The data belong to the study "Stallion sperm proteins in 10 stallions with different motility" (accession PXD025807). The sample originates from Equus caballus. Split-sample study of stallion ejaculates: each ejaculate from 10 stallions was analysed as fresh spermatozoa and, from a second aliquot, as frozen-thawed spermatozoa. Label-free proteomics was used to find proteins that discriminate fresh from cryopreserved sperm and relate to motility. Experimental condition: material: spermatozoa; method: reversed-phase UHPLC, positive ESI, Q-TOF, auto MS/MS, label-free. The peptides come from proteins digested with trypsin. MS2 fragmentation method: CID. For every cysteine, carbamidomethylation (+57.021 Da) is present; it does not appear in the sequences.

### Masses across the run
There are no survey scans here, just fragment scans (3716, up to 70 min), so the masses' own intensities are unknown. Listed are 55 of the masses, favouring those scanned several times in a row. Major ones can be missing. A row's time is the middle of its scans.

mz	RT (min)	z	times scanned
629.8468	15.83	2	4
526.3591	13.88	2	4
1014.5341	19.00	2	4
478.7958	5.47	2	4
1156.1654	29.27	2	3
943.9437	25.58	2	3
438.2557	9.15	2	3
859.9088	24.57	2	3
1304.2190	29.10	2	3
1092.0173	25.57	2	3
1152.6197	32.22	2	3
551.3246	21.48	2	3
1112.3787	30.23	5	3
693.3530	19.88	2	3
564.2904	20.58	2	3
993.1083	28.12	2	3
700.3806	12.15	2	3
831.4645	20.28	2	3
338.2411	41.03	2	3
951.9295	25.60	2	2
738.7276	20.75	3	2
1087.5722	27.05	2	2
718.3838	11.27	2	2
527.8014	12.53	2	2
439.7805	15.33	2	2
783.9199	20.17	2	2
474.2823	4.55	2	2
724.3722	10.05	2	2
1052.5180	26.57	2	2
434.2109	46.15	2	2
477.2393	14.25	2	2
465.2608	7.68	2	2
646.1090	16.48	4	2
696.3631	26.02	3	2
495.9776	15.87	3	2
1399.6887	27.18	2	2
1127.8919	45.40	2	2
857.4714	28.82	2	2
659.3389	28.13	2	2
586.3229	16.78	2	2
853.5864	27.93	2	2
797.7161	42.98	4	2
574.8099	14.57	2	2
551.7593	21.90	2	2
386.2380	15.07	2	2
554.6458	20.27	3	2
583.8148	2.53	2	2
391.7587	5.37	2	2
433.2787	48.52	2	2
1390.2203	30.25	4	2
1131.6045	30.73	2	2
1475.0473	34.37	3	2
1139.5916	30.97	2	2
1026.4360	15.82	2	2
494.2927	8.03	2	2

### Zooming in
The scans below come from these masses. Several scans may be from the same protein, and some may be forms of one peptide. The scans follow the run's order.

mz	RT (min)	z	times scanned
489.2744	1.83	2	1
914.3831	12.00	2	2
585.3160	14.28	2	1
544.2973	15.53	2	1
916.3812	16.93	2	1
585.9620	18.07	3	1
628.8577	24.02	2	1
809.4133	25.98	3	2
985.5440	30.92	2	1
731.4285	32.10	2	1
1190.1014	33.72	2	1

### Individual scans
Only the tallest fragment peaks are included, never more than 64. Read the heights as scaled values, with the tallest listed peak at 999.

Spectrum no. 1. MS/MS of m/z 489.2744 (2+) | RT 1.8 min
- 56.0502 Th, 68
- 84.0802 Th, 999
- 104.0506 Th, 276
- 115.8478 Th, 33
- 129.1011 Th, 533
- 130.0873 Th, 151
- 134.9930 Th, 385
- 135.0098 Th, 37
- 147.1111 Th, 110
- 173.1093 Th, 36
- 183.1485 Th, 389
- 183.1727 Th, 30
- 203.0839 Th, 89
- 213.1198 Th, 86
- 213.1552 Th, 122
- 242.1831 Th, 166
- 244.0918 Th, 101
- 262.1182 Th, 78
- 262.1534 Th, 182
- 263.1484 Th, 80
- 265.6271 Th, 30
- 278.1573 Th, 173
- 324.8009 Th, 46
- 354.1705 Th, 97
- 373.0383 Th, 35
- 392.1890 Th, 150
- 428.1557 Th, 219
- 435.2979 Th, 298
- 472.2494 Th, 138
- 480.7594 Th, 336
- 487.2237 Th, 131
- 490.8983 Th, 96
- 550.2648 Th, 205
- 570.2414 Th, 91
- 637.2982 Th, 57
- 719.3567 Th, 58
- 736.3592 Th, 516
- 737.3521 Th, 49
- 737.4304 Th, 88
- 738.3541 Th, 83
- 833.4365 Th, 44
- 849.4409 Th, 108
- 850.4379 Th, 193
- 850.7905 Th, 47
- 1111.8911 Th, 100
Fragment ions: 84.0802 -> imm(K-NH3) | 104.0506 -> imm(M) | 129.1011 -> y(1)-H2O | 130.0873 -> y(1)-NH3 | 147.1111 -> y(1) | 242.1831 -> b(2) | 278.1573 -> y(2) | 392.1890 -> y(4) | 480.7594 -> precursor-NH3^2 | 550.2648 -> y(6) | 637.2982 -> y(7) | 736.3592 -> y(8) | 849.4409 -> y(9)
Matches:
1. KIVSSAGGMK, 99%
Protein: Lysozyme B (LYZB, A0A077SA08)

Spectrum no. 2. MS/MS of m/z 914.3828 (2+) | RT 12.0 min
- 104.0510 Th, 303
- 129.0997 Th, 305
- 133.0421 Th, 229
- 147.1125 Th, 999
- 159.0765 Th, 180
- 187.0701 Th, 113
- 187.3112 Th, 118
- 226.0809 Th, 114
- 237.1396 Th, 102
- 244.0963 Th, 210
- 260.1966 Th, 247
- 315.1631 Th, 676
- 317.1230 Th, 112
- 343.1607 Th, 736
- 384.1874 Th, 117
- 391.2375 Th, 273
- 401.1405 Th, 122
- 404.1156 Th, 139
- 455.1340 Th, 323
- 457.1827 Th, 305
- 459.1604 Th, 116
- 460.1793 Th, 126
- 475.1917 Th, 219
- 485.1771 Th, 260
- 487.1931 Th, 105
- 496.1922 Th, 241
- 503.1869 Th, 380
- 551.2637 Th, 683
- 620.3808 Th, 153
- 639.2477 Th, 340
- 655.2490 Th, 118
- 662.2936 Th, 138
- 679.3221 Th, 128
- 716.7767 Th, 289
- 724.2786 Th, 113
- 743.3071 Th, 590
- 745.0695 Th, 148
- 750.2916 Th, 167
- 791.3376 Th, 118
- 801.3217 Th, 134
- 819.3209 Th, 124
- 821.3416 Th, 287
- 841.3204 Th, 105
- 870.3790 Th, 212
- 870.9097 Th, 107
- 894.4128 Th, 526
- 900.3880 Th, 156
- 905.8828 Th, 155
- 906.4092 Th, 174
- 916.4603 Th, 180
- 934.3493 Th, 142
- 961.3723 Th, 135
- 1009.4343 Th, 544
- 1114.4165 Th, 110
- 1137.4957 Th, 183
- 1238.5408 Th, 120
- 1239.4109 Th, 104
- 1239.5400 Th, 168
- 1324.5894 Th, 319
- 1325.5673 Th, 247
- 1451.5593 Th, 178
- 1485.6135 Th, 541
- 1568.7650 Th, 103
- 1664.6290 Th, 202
Fragment ions: 104.0510 -> imm(M) | 129.0997 -> y(1)-H2O | 133.0421 -> imm(C(cam)) | 147.1125 -> y(1) | 159.0765 -> a(2) | 187.0701 -> b(2) | 226.0809 -> b(3)-H2O | 244.0963 -> b(3) | 260.1966 -> y(2) | 315.1631 -> a(4) | 317.1230 -> internal-GVC | 343.1607 -> b(4) | 391.2375 -> y(3) | 475.1917 -> a(5) | 485.1771 -> b(5)-H2O | 503.1869 -> b(5) | 551.2637 -> y(4) | 662.2936 -> y(5)-NH3 | 679.3221 -> y(5) | 743.3071 -> y(12)^2 | 801.3217 -> b(8)-H2O | 819.3209 -> b(8) | 821.3416 -> y(14)^2 | 894.4128 -> y(7) | 905.8828 -> precursor-NH3^2 | 934.3493 -> b(9) | 1009.4343 -> y(8) | 1137.4957 -> y(9) | 1238.5408 -> y(10) | 1239.5400 -> y(10)+i | 1325.5673 -> y(11) | 1485.6135 -> y(12) | 1664.6290 -> b(15)-NH3
Matches:
1. GEGVCSTQN(deam)SQQCMLK, 99%
Protein: Acrosomal vesicle protein 1 (ACRV1, A0A3Q2I040)

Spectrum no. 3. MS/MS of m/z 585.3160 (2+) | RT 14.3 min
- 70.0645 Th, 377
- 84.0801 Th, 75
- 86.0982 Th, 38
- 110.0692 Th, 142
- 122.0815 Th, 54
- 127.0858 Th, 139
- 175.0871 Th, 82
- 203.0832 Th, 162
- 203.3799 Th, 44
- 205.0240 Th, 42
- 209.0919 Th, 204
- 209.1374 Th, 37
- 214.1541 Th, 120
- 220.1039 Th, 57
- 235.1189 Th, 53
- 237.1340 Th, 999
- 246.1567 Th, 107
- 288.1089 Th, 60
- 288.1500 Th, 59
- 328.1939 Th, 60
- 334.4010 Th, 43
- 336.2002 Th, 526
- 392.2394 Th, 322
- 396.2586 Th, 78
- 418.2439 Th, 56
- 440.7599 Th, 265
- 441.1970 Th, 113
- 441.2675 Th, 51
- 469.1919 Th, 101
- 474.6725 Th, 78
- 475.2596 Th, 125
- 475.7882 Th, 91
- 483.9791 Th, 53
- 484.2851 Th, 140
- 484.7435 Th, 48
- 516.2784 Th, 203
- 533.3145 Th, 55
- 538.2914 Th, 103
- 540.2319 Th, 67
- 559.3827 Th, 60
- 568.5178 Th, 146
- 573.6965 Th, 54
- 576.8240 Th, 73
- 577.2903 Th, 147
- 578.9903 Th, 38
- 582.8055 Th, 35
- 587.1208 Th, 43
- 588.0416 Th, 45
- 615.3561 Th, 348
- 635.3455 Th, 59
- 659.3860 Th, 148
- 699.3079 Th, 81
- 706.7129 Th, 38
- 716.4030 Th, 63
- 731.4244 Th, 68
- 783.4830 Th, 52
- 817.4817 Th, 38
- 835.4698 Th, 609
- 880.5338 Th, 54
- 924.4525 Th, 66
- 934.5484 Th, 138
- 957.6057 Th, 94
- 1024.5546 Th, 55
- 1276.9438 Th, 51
Fragment ions: 70.0645 -> imm(P) | 84.0801 -> imm(K-NH3) | 86.0982 -> imm(L/I) | 110.0692 -> imm(H) | 175.0871 -> a(2) | 203.0832 -> b(2) | 392.2394 -> y(7)^2 | 440.7599 -> y(8)^2 | 484.2851 -> y(9)^2 | 559.3827 -> y(5) | 783.4830 -> y(7) | 880.5338 -> y(8) | 924.4525 -> b(9)
Matches:
1. AMSPHSSLIVK, 95%
Protein: ADAM metallopeptidase domain 21 (LOC111770448, A0A3Q2HFC8)

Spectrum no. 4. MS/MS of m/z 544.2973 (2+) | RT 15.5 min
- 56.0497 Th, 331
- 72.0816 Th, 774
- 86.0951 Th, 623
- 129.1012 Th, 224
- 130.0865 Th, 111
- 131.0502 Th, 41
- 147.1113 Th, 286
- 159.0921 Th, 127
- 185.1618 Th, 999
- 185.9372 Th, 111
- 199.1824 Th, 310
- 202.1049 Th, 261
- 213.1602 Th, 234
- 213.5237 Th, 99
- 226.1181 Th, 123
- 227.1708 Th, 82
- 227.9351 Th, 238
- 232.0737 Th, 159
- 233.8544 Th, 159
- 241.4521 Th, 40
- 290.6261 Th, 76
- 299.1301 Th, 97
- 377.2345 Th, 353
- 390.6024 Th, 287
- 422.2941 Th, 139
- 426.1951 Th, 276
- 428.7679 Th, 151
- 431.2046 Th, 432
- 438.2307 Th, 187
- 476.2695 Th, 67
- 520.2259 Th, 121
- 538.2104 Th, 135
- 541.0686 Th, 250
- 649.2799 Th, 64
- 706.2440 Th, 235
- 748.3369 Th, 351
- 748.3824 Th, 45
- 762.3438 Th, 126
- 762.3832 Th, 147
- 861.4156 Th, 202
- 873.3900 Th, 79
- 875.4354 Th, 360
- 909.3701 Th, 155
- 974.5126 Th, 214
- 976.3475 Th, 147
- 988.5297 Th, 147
Fragment ions: 72.0816 -> imm(V) | 86.0951 -> imm(L/I) | 129.1012 -> y(1)-H2O | 130.0865 -> y(1)-NH3 | 147.1113 -> y(1) | 185.1618 -> a(2) | 213.1602 -> b(2) | 520.2259 -> y(4) | 649.2799 -> y(5) | 762.3438 -> y(6) | 875.4354 -> y(7) | 974.5126 -> y(8)
Matches:
1. LVLLEDEEK, 99%
Protein: A disintegrin and metalloproteinase with thrombospondin motifs 7 (ADAMTS7, F6W0M1)

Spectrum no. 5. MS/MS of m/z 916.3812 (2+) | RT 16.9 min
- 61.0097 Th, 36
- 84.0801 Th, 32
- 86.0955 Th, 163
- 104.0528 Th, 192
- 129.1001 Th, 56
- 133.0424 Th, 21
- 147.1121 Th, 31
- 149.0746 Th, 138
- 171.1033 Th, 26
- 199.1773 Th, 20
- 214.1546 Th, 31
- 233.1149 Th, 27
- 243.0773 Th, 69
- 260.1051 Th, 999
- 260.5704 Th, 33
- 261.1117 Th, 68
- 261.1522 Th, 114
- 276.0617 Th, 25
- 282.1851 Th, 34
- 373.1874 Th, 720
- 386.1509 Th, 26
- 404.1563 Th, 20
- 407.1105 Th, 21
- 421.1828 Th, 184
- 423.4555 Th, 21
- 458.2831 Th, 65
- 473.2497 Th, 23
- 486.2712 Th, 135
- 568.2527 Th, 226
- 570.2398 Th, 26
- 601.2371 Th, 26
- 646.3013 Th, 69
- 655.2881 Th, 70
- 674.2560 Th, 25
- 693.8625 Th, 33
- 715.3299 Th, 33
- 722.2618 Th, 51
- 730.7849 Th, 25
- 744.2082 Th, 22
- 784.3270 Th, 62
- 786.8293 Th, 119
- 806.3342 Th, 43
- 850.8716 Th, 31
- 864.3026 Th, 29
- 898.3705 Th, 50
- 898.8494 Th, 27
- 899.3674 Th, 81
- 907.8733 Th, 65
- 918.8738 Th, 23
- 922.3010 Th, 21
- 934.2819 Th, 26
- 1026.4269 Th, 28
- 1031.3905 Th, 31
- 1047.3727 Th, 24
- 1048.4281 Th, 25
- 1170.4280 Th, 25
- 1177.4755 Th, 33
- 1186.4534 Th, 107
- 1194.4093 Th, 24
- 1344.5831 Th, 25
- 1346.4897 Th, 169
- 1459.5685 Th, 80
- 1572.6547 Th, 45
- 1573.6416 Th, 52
Fragment ions: 84.0801 -> imm(K-NH3) | 86.0955 -> imm(L/I) | 104.0528 -> imm(M) | 129.1001 -> y(1)-H2O | 133.0424 -> imm(C(cam)) | 147.1121 -> y(1) | 243.0773 -> b(2)-NH3 | 260.1051 -> b(2) | 261.1522 -> y(2) | 373.1874 -> b(3) | 404.1563 -> y(3)-NH3 | 421.1828 -> y(3) | 486.2712 -> b(4) | 568.2527 -> y(4) | 646.3013 -> b(5) | 655.2881 -> y(5) | 784.3270 -> y(6) | 786.8293 -> y(12)^2 | 806.3342 -> b(6) | 898.3705 -> y(7) | 907.8733 -> precursor-NH3^2 | 1026.4269 -> y(8) | 1048.4281 -> b(8) | 1177.4755 -> b(9) | 1186.4534 -> y(9) | 1346.4897 -> y(10) | 1459.5685 -> y(11) | 1572.6547 -> y(12)
Matches:
1. MQIICCQNESFCNK, 99%
Protein: Acrosomal vesicle protein 1 (ACRV1, A0A3Q2I040)

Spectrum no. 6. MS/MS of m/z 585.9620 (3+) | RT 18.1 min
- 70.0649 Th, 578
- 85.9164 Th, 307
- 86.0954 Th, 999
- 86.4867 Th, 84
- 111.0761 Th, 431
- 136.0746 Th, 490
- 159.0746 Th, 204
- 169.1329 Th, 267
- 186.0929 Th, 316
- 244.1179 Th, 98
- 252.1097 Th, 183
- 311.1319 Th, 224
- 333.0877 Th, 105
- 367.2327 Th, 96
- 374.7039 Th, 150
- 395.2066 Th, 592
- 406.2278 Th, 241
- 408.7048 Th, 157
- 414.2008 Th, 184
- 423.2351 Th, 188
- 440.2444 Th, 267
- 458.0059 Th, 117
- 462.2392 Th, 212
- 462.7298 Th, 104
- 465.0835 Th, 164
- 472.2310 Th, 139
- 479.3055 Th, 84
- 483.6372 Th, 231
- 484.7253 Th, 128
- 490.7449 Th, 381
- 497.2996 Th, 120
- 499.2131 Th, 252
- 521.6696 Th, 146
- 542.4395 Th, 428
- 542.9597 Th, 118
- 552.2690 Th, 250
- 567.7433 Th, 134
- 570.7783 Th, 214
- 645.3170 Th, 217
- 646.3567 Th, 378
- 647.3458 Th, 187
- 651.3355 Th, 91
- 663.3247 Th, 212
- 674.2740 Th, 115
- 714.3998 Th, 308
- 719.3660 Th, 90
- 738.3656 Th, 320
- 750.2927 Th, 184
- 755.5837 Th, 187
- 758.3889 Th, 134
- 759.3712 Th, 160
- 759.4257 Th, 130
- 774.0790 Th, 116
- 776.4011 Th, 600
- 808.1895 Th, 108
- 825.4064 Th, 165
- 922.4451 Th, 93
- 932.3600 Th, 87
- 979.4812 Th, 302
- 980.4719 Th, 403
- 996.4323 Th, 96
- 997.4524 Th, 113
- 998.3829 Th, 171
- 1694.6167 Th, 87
Fragment ions: 70.0649 -> imm(P) | 86.0954 -> imm(L/I) | 252.1097 -> b(2) | 408.7048 -> b(8)-NH3^2 | 423.2351 -> y(3) | 462.2392 -> b(4) | 552.2690 -> y(4) | 645.3170 -> b(6)-H2O | 651.3355 -> y(5) | 663.3247 -> b(6) | 738.3656 -> y(6) | 758.3889 -> b(7)-H2O | 759.3712 -> b(7)-NH3 | 776.4011 -> b(7) | 825.4064 -> y(7) | 922.4451 -> y(8) | 979.4812 -> y(9)
Matches:
1. NHPLNSIGPSSVETFR selected as M+1, 99%
Protein: DnaJ homolog subfamily B member 13 (DNAJB13, F7ADS6)

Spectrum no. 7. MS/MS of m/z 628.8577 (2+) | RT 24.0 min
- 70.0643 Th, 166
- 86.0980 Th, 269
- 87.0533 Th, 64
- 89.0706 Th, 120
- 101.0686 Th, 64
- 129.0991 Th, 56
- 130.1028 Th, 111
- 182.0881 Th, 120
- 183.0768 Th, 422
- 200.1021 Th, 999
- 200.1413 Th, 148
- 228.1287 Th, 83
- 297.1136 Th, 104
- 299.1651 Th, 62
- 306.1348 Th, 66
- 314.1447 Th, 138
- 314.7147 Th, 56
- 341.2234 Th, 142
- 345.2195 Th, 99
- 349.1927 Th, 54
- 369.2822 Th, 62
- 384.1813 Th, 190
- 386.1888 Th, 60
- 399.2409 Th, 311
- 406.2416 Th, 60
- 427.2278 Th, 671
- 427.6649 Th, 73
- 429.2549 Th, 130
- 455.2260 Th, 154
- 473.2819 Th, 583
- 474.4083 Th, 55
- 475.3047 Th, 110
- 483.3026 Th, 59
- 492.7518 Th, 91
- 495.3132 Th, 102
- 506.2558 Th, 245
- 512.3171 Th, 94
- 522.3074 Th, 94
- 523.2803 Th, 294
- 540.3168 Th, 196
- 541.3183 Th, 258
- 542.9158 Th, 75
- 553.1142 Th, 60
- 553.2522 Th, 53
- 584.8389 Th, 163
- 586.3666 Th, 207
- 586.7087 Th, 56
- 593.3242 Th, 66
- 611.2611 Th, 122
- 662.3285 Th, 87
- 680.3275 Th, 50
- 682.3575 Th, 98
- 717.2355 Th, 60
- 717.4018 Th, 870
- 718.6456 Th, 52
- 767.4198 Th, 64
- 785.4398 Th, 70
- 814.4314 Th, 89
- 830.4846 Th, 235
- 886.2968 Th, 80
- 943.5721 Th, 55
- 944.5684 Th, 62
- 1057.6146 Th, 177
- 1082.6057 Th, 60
Fragment ions: 86.0980 -> imm(L/I) | 183.0768 -> b(2)-NH3 | 200.1021 -> b(2) | 297.1136 -> b(3)-NH3 | 314.1447 -> b(3) | 345.2195 -> y(3) | 427.2278 -> b(4) | 473.2819 -> y(5) | 512.3171 -> a(5) | 522.3074 -> b(5)-H2O | 523.2803 -> b(5)-NH3 | 540.3168 -> b(5) | 586.3666 -> y(6) | 717.4018 -> y(7) | 767.4198 -> b(7)-NH3 | 830.4846 -> y(8) | 943.5721 -> y(9) | 944.5684 -> y(9)+i | 1057.6146 -> y(10) | 1082.6057 -> b(11)
Matches:
1. AQNLIMLGALGR, 99%
Protein: ADAM metallopeptidase domain 21 (LOC111770448, A0A3Q2HFC8)

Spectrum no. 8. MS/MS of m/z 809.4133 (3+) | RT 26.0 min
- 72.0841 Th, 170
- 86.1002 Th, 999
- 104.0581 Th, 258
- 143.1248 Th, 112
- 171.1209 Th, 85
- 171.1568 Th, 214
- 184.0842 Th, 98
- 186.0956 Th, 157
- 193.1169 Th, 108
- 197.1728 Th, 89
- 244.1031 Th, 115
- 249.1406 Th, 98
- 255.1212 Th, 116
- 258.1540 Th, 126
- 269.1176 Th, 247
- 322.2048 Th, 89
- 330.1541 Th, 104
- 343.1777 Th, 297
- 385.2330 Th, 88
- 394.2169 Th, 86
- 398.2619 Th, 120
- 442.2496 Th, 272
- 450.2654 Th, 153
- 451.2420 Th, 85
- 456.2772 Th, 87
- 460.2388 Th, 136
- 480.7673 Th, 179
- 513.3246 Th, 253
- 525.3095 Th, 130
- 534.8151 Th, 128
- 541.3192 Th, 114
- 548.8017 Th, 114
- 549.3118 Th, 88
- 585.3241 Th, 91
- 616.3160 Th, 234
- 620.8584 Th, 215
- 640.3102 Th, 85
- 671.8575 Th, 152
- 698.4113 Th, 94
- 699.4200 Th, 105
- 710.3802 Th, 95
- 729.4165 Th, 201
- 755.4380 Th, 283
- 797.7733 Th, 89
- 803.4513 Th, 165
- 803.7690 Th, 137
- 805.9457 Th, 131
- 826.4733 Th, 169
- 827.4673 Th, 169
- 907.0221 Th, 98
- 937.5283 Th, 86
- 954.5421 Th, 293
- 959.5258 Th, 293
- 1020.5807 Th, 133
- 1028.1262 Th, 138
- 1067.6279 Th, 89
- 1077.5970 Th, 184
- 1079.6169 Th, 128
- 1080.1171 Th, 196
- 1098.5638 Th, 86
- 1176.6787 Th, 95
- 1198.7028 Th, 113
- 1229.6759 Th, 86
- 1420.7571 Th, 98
Fragment ions: no ion series assigned
Matches: unassigned

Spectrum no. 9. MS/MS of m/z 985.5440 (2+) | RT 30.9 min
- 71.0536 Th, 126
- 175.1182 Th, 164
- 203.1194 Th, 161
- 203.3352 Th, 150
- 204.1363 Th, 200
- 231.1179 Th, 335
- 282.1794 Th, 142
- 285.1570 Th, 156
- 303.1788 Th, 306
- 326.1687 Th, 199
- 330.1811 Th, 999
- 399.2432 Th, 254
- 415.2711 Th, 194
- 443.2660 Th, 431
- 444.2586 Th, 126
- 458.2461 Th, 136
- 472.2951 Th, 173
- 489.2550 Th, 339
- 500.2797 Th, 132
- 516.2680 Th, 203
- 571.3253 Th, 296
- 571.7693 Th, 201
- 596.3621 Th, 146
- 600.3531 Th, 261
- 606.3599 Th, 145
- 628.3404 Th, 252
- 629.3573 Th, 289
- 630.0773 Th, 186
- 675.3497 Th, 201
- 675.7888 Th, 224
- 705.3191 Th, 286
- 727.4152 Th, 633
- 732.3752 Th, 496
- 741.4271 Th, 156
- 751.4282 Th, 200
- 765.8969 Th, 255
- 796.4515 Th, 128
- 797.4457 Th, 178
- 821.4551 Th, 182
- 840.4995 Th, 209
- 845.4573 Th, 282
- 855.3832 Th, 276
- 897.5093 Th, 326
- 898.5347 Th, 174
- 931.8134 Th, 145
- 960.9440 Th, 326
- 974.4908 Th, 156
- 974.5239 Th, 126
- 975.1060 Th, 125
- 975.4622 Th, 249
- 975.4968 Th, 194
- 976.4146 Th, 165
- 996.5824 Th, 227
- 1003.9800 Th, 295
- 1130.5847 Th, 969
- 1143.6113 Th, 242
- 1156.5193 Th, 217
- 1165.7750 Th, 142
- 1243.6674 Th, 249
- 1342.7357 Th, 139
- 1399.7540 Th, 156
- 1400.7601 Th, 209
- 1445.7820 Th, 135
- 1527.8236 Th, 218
Fragment ions: 175.1182 -> y(1) | 203.1194 -> a(2) | 231.1179 -> b(2) | 303.1788 -> y(2) | 330.1811 -> b(3) | 415.2711 -> a(4) | 443.2660 -> b(4) | 472.2951 -> a(5) | 489.2550 -> y(3) | 500.2797 -> b(5) | 571.3253 -> b(6) | 600.3531 -> a(7) | 628.3404 -> b(7) | 675.3497 -> y(5) | 727.4152 -> b(8) | 732.3752 -> y(6) | 840.4995 -> b(9) | 845.4573 -> y(7) | 897.5093 -> b(10) | 974.4908 -> y(8) | 996.5824 -> b(11) | 1130.5847 -> y(10) | 1243.6674 -> y(11) | 1342.7357 -> y(12) | 1399.7540 -> y(13) | 1400.7601 -> y(13)+i | 1527.8236 -> y(15)
Matches:
1. MVVIGAGVIGVELGSVWQR, 99%
Protein: Dihydrolipoyl dehydrogenase (DLD, F6U3F1)

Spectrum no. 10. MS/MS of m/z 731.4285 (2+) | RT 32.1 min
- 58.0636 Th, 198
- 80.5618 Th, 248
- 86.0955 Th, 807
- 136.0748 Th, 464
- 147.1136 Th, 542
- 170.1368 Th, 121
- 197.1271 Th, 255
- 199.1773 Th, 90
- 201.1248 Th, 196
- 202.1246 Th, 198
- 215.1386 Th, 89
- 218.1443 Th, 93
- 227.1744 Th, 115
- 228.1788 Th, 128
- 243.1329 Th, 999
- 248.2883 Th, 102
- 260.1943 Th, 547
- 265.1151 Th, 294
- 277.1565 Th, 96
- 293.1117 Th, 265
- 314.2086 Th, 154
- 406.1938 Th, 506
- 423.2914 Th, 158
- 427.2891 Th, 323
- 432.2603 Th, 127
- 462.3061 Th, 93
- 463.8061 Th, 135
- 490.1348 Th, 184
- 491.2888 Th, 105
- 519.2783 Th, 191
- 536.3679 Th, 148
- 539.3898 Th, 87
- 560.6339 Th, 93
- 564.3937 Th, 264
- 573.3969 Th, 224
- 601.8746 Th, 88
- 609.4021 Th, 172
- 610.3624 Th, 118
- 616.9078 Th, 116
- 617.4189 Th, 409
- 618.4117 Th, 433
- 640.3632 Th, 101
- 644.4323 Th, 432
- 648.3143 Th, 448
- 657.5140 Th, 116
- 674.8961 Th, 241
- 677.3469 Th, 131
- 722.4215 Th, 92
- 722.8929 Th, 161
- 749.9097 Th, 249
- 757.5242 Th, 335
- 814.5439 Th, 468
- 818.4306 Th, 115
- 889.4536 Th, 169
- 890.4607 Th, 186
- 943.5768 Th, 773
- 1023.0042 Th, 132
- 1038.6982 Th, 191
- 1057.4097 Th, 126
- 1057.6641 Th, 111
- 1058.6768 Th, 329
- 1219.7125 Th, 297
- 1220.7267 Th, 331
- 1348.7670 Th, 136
Fragment ions: 86.0955 -> imm(L/I) | 136.0748 -> imm(Y) | 147.1136 -> y(1) | 215.1386 -> a(2) | 227.1744 -> internal-LI | 243.1329 -> b(2) | 260.1943 -> y(2) | 265.1151 -> internal-EY-CO | 293.1117 -> internal-EY | 314.2086 -> y(6)-NH3^2 | 406.1938 -> b(3) | 427.2891 -> internal-SLIL | 519.2783 -> b(4) | 573.3969 -> y(5) | 610.3624 -> y(11)^2 | 644.4323 -> y(6) | 648.3143 -> b(5) | 674.8961 -> y(12)^2 | 722.4215 -> precursor-H2O^2 | 757.5242 -> y(7) | 814.5439 -> y(8) | 818.4306 -> b(7) | 889.4536 -> b(8) | 890.4607 -> b(8)+i | 943.5768 -> y(9) | 1219.7125 -> y(11) | 1348.7670 -> y(12)
Matches:
1. LEYLEGIASLILK, 99%
Protein: Dynein axonemal heavy chain 17 (DNAH17, A0A9L0RG33)

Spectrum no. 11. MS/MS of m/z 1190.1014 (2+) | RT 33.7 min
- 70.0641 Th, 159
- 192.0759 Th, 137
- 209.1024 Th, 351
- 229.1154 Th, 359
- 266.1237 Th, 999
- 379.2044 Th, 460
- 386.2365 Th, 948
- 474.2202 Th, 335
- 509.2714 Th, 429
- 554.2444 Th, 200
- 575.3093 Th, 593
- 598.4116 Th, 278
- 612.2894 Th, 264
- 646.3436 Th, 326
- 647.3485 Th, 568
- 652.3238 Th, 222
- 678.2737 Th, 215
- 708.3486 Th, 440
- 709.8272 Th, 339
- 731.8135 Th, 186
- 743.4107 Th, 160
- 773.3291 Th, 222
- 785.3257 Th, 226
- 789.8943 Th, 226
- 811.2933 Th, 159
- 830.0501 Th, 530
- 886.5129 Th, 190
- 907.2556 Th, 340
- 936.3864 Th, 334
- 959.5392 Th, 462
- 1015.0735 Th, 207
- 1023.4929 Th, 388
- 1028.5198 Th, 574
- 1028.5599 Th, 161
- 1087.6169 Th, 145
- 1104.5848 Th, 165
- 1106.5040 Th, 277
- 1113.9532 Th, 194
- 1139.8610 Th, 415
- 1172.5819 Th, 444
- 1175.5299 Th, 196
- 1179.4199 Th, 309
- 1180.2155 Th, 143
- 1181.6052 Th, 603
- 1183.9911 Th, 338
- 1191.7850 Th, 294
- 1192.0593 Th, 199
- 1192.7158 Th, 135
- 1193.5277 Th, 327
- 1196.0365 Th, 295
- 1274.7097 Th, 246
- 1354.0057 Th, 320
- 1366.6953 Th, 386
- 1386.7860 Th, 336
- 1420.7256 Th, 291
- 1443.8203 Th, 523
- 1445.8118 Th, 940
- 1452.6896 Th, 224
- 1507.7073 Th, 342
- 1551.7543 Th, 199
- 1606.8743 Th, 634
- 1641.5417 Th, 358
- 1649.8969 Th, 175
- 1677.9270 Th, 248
Fragment ions: 209.1024 -> b(2) | 266.1237 -> b(3) | 379.2044 -> b(4) | 575.3093 -> y(5) | 646.3436 -> y(6) | 773.3291 -> b(7) | 936.3864 -> b(8) | 959.5392 -> y(9) | 1087.6169 -> y(10) | 1106.5040 -> b(10) | 1175.5299 -> b(11)-H2O | 1181.6052 -> precursor-NH3^2 | 1193.5277 -> b(11) | 1386.7860 -> y(13) | 1443.8203 -> y(14) | 1507.7073 -> b(14) | 1606.8743 -> y(15) | 1677.9270 -> y(16)
Matches:
1. AHGLCYAYGLSVQSILAELTGR, 99%
Protein: Pyruvate dehydrogenase E1 component subunit alpha (PDHA2, A0A5F5PZG6)

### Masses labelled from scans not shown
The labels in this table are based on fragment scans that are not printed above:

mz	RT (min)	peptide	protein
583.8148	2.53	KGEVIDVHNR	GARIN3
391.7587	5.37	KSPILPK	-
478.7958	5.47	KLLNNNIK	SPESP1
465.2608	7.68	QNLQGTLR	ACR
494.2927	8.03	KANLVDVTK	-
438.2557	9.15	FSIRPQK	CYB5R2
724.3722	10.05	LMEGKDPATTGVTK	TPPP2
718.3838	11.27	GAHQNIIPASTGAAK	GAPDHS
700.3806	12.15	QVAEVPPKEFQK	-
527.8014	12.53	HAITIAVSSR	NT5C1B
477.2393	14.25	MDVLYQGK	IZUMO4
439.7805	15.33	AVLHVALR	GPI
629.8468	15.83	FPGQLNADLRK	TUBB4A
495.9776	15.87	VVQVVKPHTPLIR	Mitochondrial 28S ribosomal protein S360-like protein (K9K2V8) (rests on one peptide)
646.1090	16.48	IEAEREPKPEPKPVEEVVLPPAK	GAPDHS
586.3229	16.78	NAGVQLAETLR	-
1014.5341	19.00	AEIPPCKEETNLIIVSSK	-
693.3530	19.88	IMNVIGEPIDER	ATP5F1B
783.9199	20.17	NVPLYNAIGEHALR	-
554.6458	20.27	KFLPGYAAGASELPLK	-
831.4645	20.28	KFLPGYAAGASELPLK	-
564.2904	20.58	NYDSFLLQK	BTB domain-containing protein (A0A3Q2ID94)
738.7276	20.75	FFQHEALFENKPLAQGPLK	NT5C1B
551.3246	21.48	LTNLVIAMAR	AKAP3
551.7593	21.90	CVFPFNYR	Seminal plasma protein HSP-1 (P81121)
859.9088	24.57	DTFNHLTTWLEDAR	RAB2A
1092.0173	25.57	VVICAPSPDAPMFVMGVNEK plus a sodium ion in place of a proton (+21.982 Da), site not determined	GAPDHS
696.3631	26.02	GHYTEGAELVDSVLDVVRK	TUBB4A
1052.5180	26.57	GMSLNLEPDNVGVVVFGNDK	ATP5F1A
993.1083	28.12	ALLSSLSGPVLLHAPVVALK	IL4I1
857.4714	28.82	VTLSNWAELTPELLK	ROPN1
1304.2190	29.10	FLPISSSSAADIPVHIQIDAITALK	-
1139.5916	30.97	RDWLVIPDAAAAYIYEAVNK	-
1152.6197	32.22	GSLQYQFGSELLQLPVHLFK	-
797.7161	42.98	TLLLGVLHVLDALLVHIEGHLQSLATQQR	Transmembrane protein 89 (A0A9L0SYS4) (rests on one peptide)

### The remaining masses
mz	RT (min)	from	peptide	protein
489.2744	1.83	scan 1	KIVSSAGGMK	LYZB
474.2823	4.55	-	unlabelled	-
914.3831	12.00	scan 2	GEGVCSTQN(deam)SQQCMLK	ACRV1
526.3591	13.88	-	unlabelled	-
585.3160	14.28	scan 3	AMSPHSSLIVK	ADAM metallopeptidase domain 21 (A0A3Q2HFC8)
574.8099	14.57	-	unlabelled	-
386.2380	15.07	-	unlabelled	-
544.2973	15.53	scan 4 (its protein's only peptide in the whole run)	LVLLEDEEK	ADAMTS7 (rests on one peptide)
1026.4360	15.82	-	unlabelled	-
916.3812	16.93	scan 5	MQIICCQNESFCNK	ACRV1
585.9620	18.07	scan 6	NHPLNSIGPSSVETFR selected as M+1	DNAJB13
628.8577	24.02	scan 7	AQNLIMLGALGR	ADAM metallopeptidase domain 21 (A0A3Q2HFC8)
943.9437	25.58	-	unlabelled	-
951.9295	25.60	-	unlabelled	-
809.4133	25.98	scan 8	unlabelled	-
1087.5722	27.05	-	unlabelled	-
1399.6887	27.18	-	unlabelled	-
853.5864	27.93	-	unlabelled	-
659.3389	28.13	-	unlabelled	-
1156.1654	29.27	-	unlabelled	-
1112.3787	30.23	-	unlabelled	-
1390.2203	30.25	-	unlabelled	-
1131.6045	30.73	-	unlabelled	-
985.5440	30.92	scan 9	MVVIGAGVIGVELGSVWQR	DLD
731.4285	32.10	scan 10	LEYLEGIASLILK	DNAH17
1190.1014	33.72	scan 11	AHGLCYAYGLSVQSILAELTGR	PDHA2
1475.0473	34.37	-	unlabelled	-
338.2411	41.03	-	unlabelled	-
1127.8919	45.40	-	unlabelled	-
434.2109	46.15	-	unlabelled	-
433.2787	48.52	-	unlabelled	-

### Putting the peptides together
- Scans 2 and 5: 2 peptides of Acrosomal vesicle protein 1 (ACRV1, A0A3Q2I040). These scans cover residues 133-148 and 179-192 of its 193 residues.
- Scans 3 and 7: 2 peptides of ADAM metallopeptidase domain 21 (LOC111770448, A0A3Q2HFC8). These scans cover residues 292-302 and 321-332 of its 741 residues.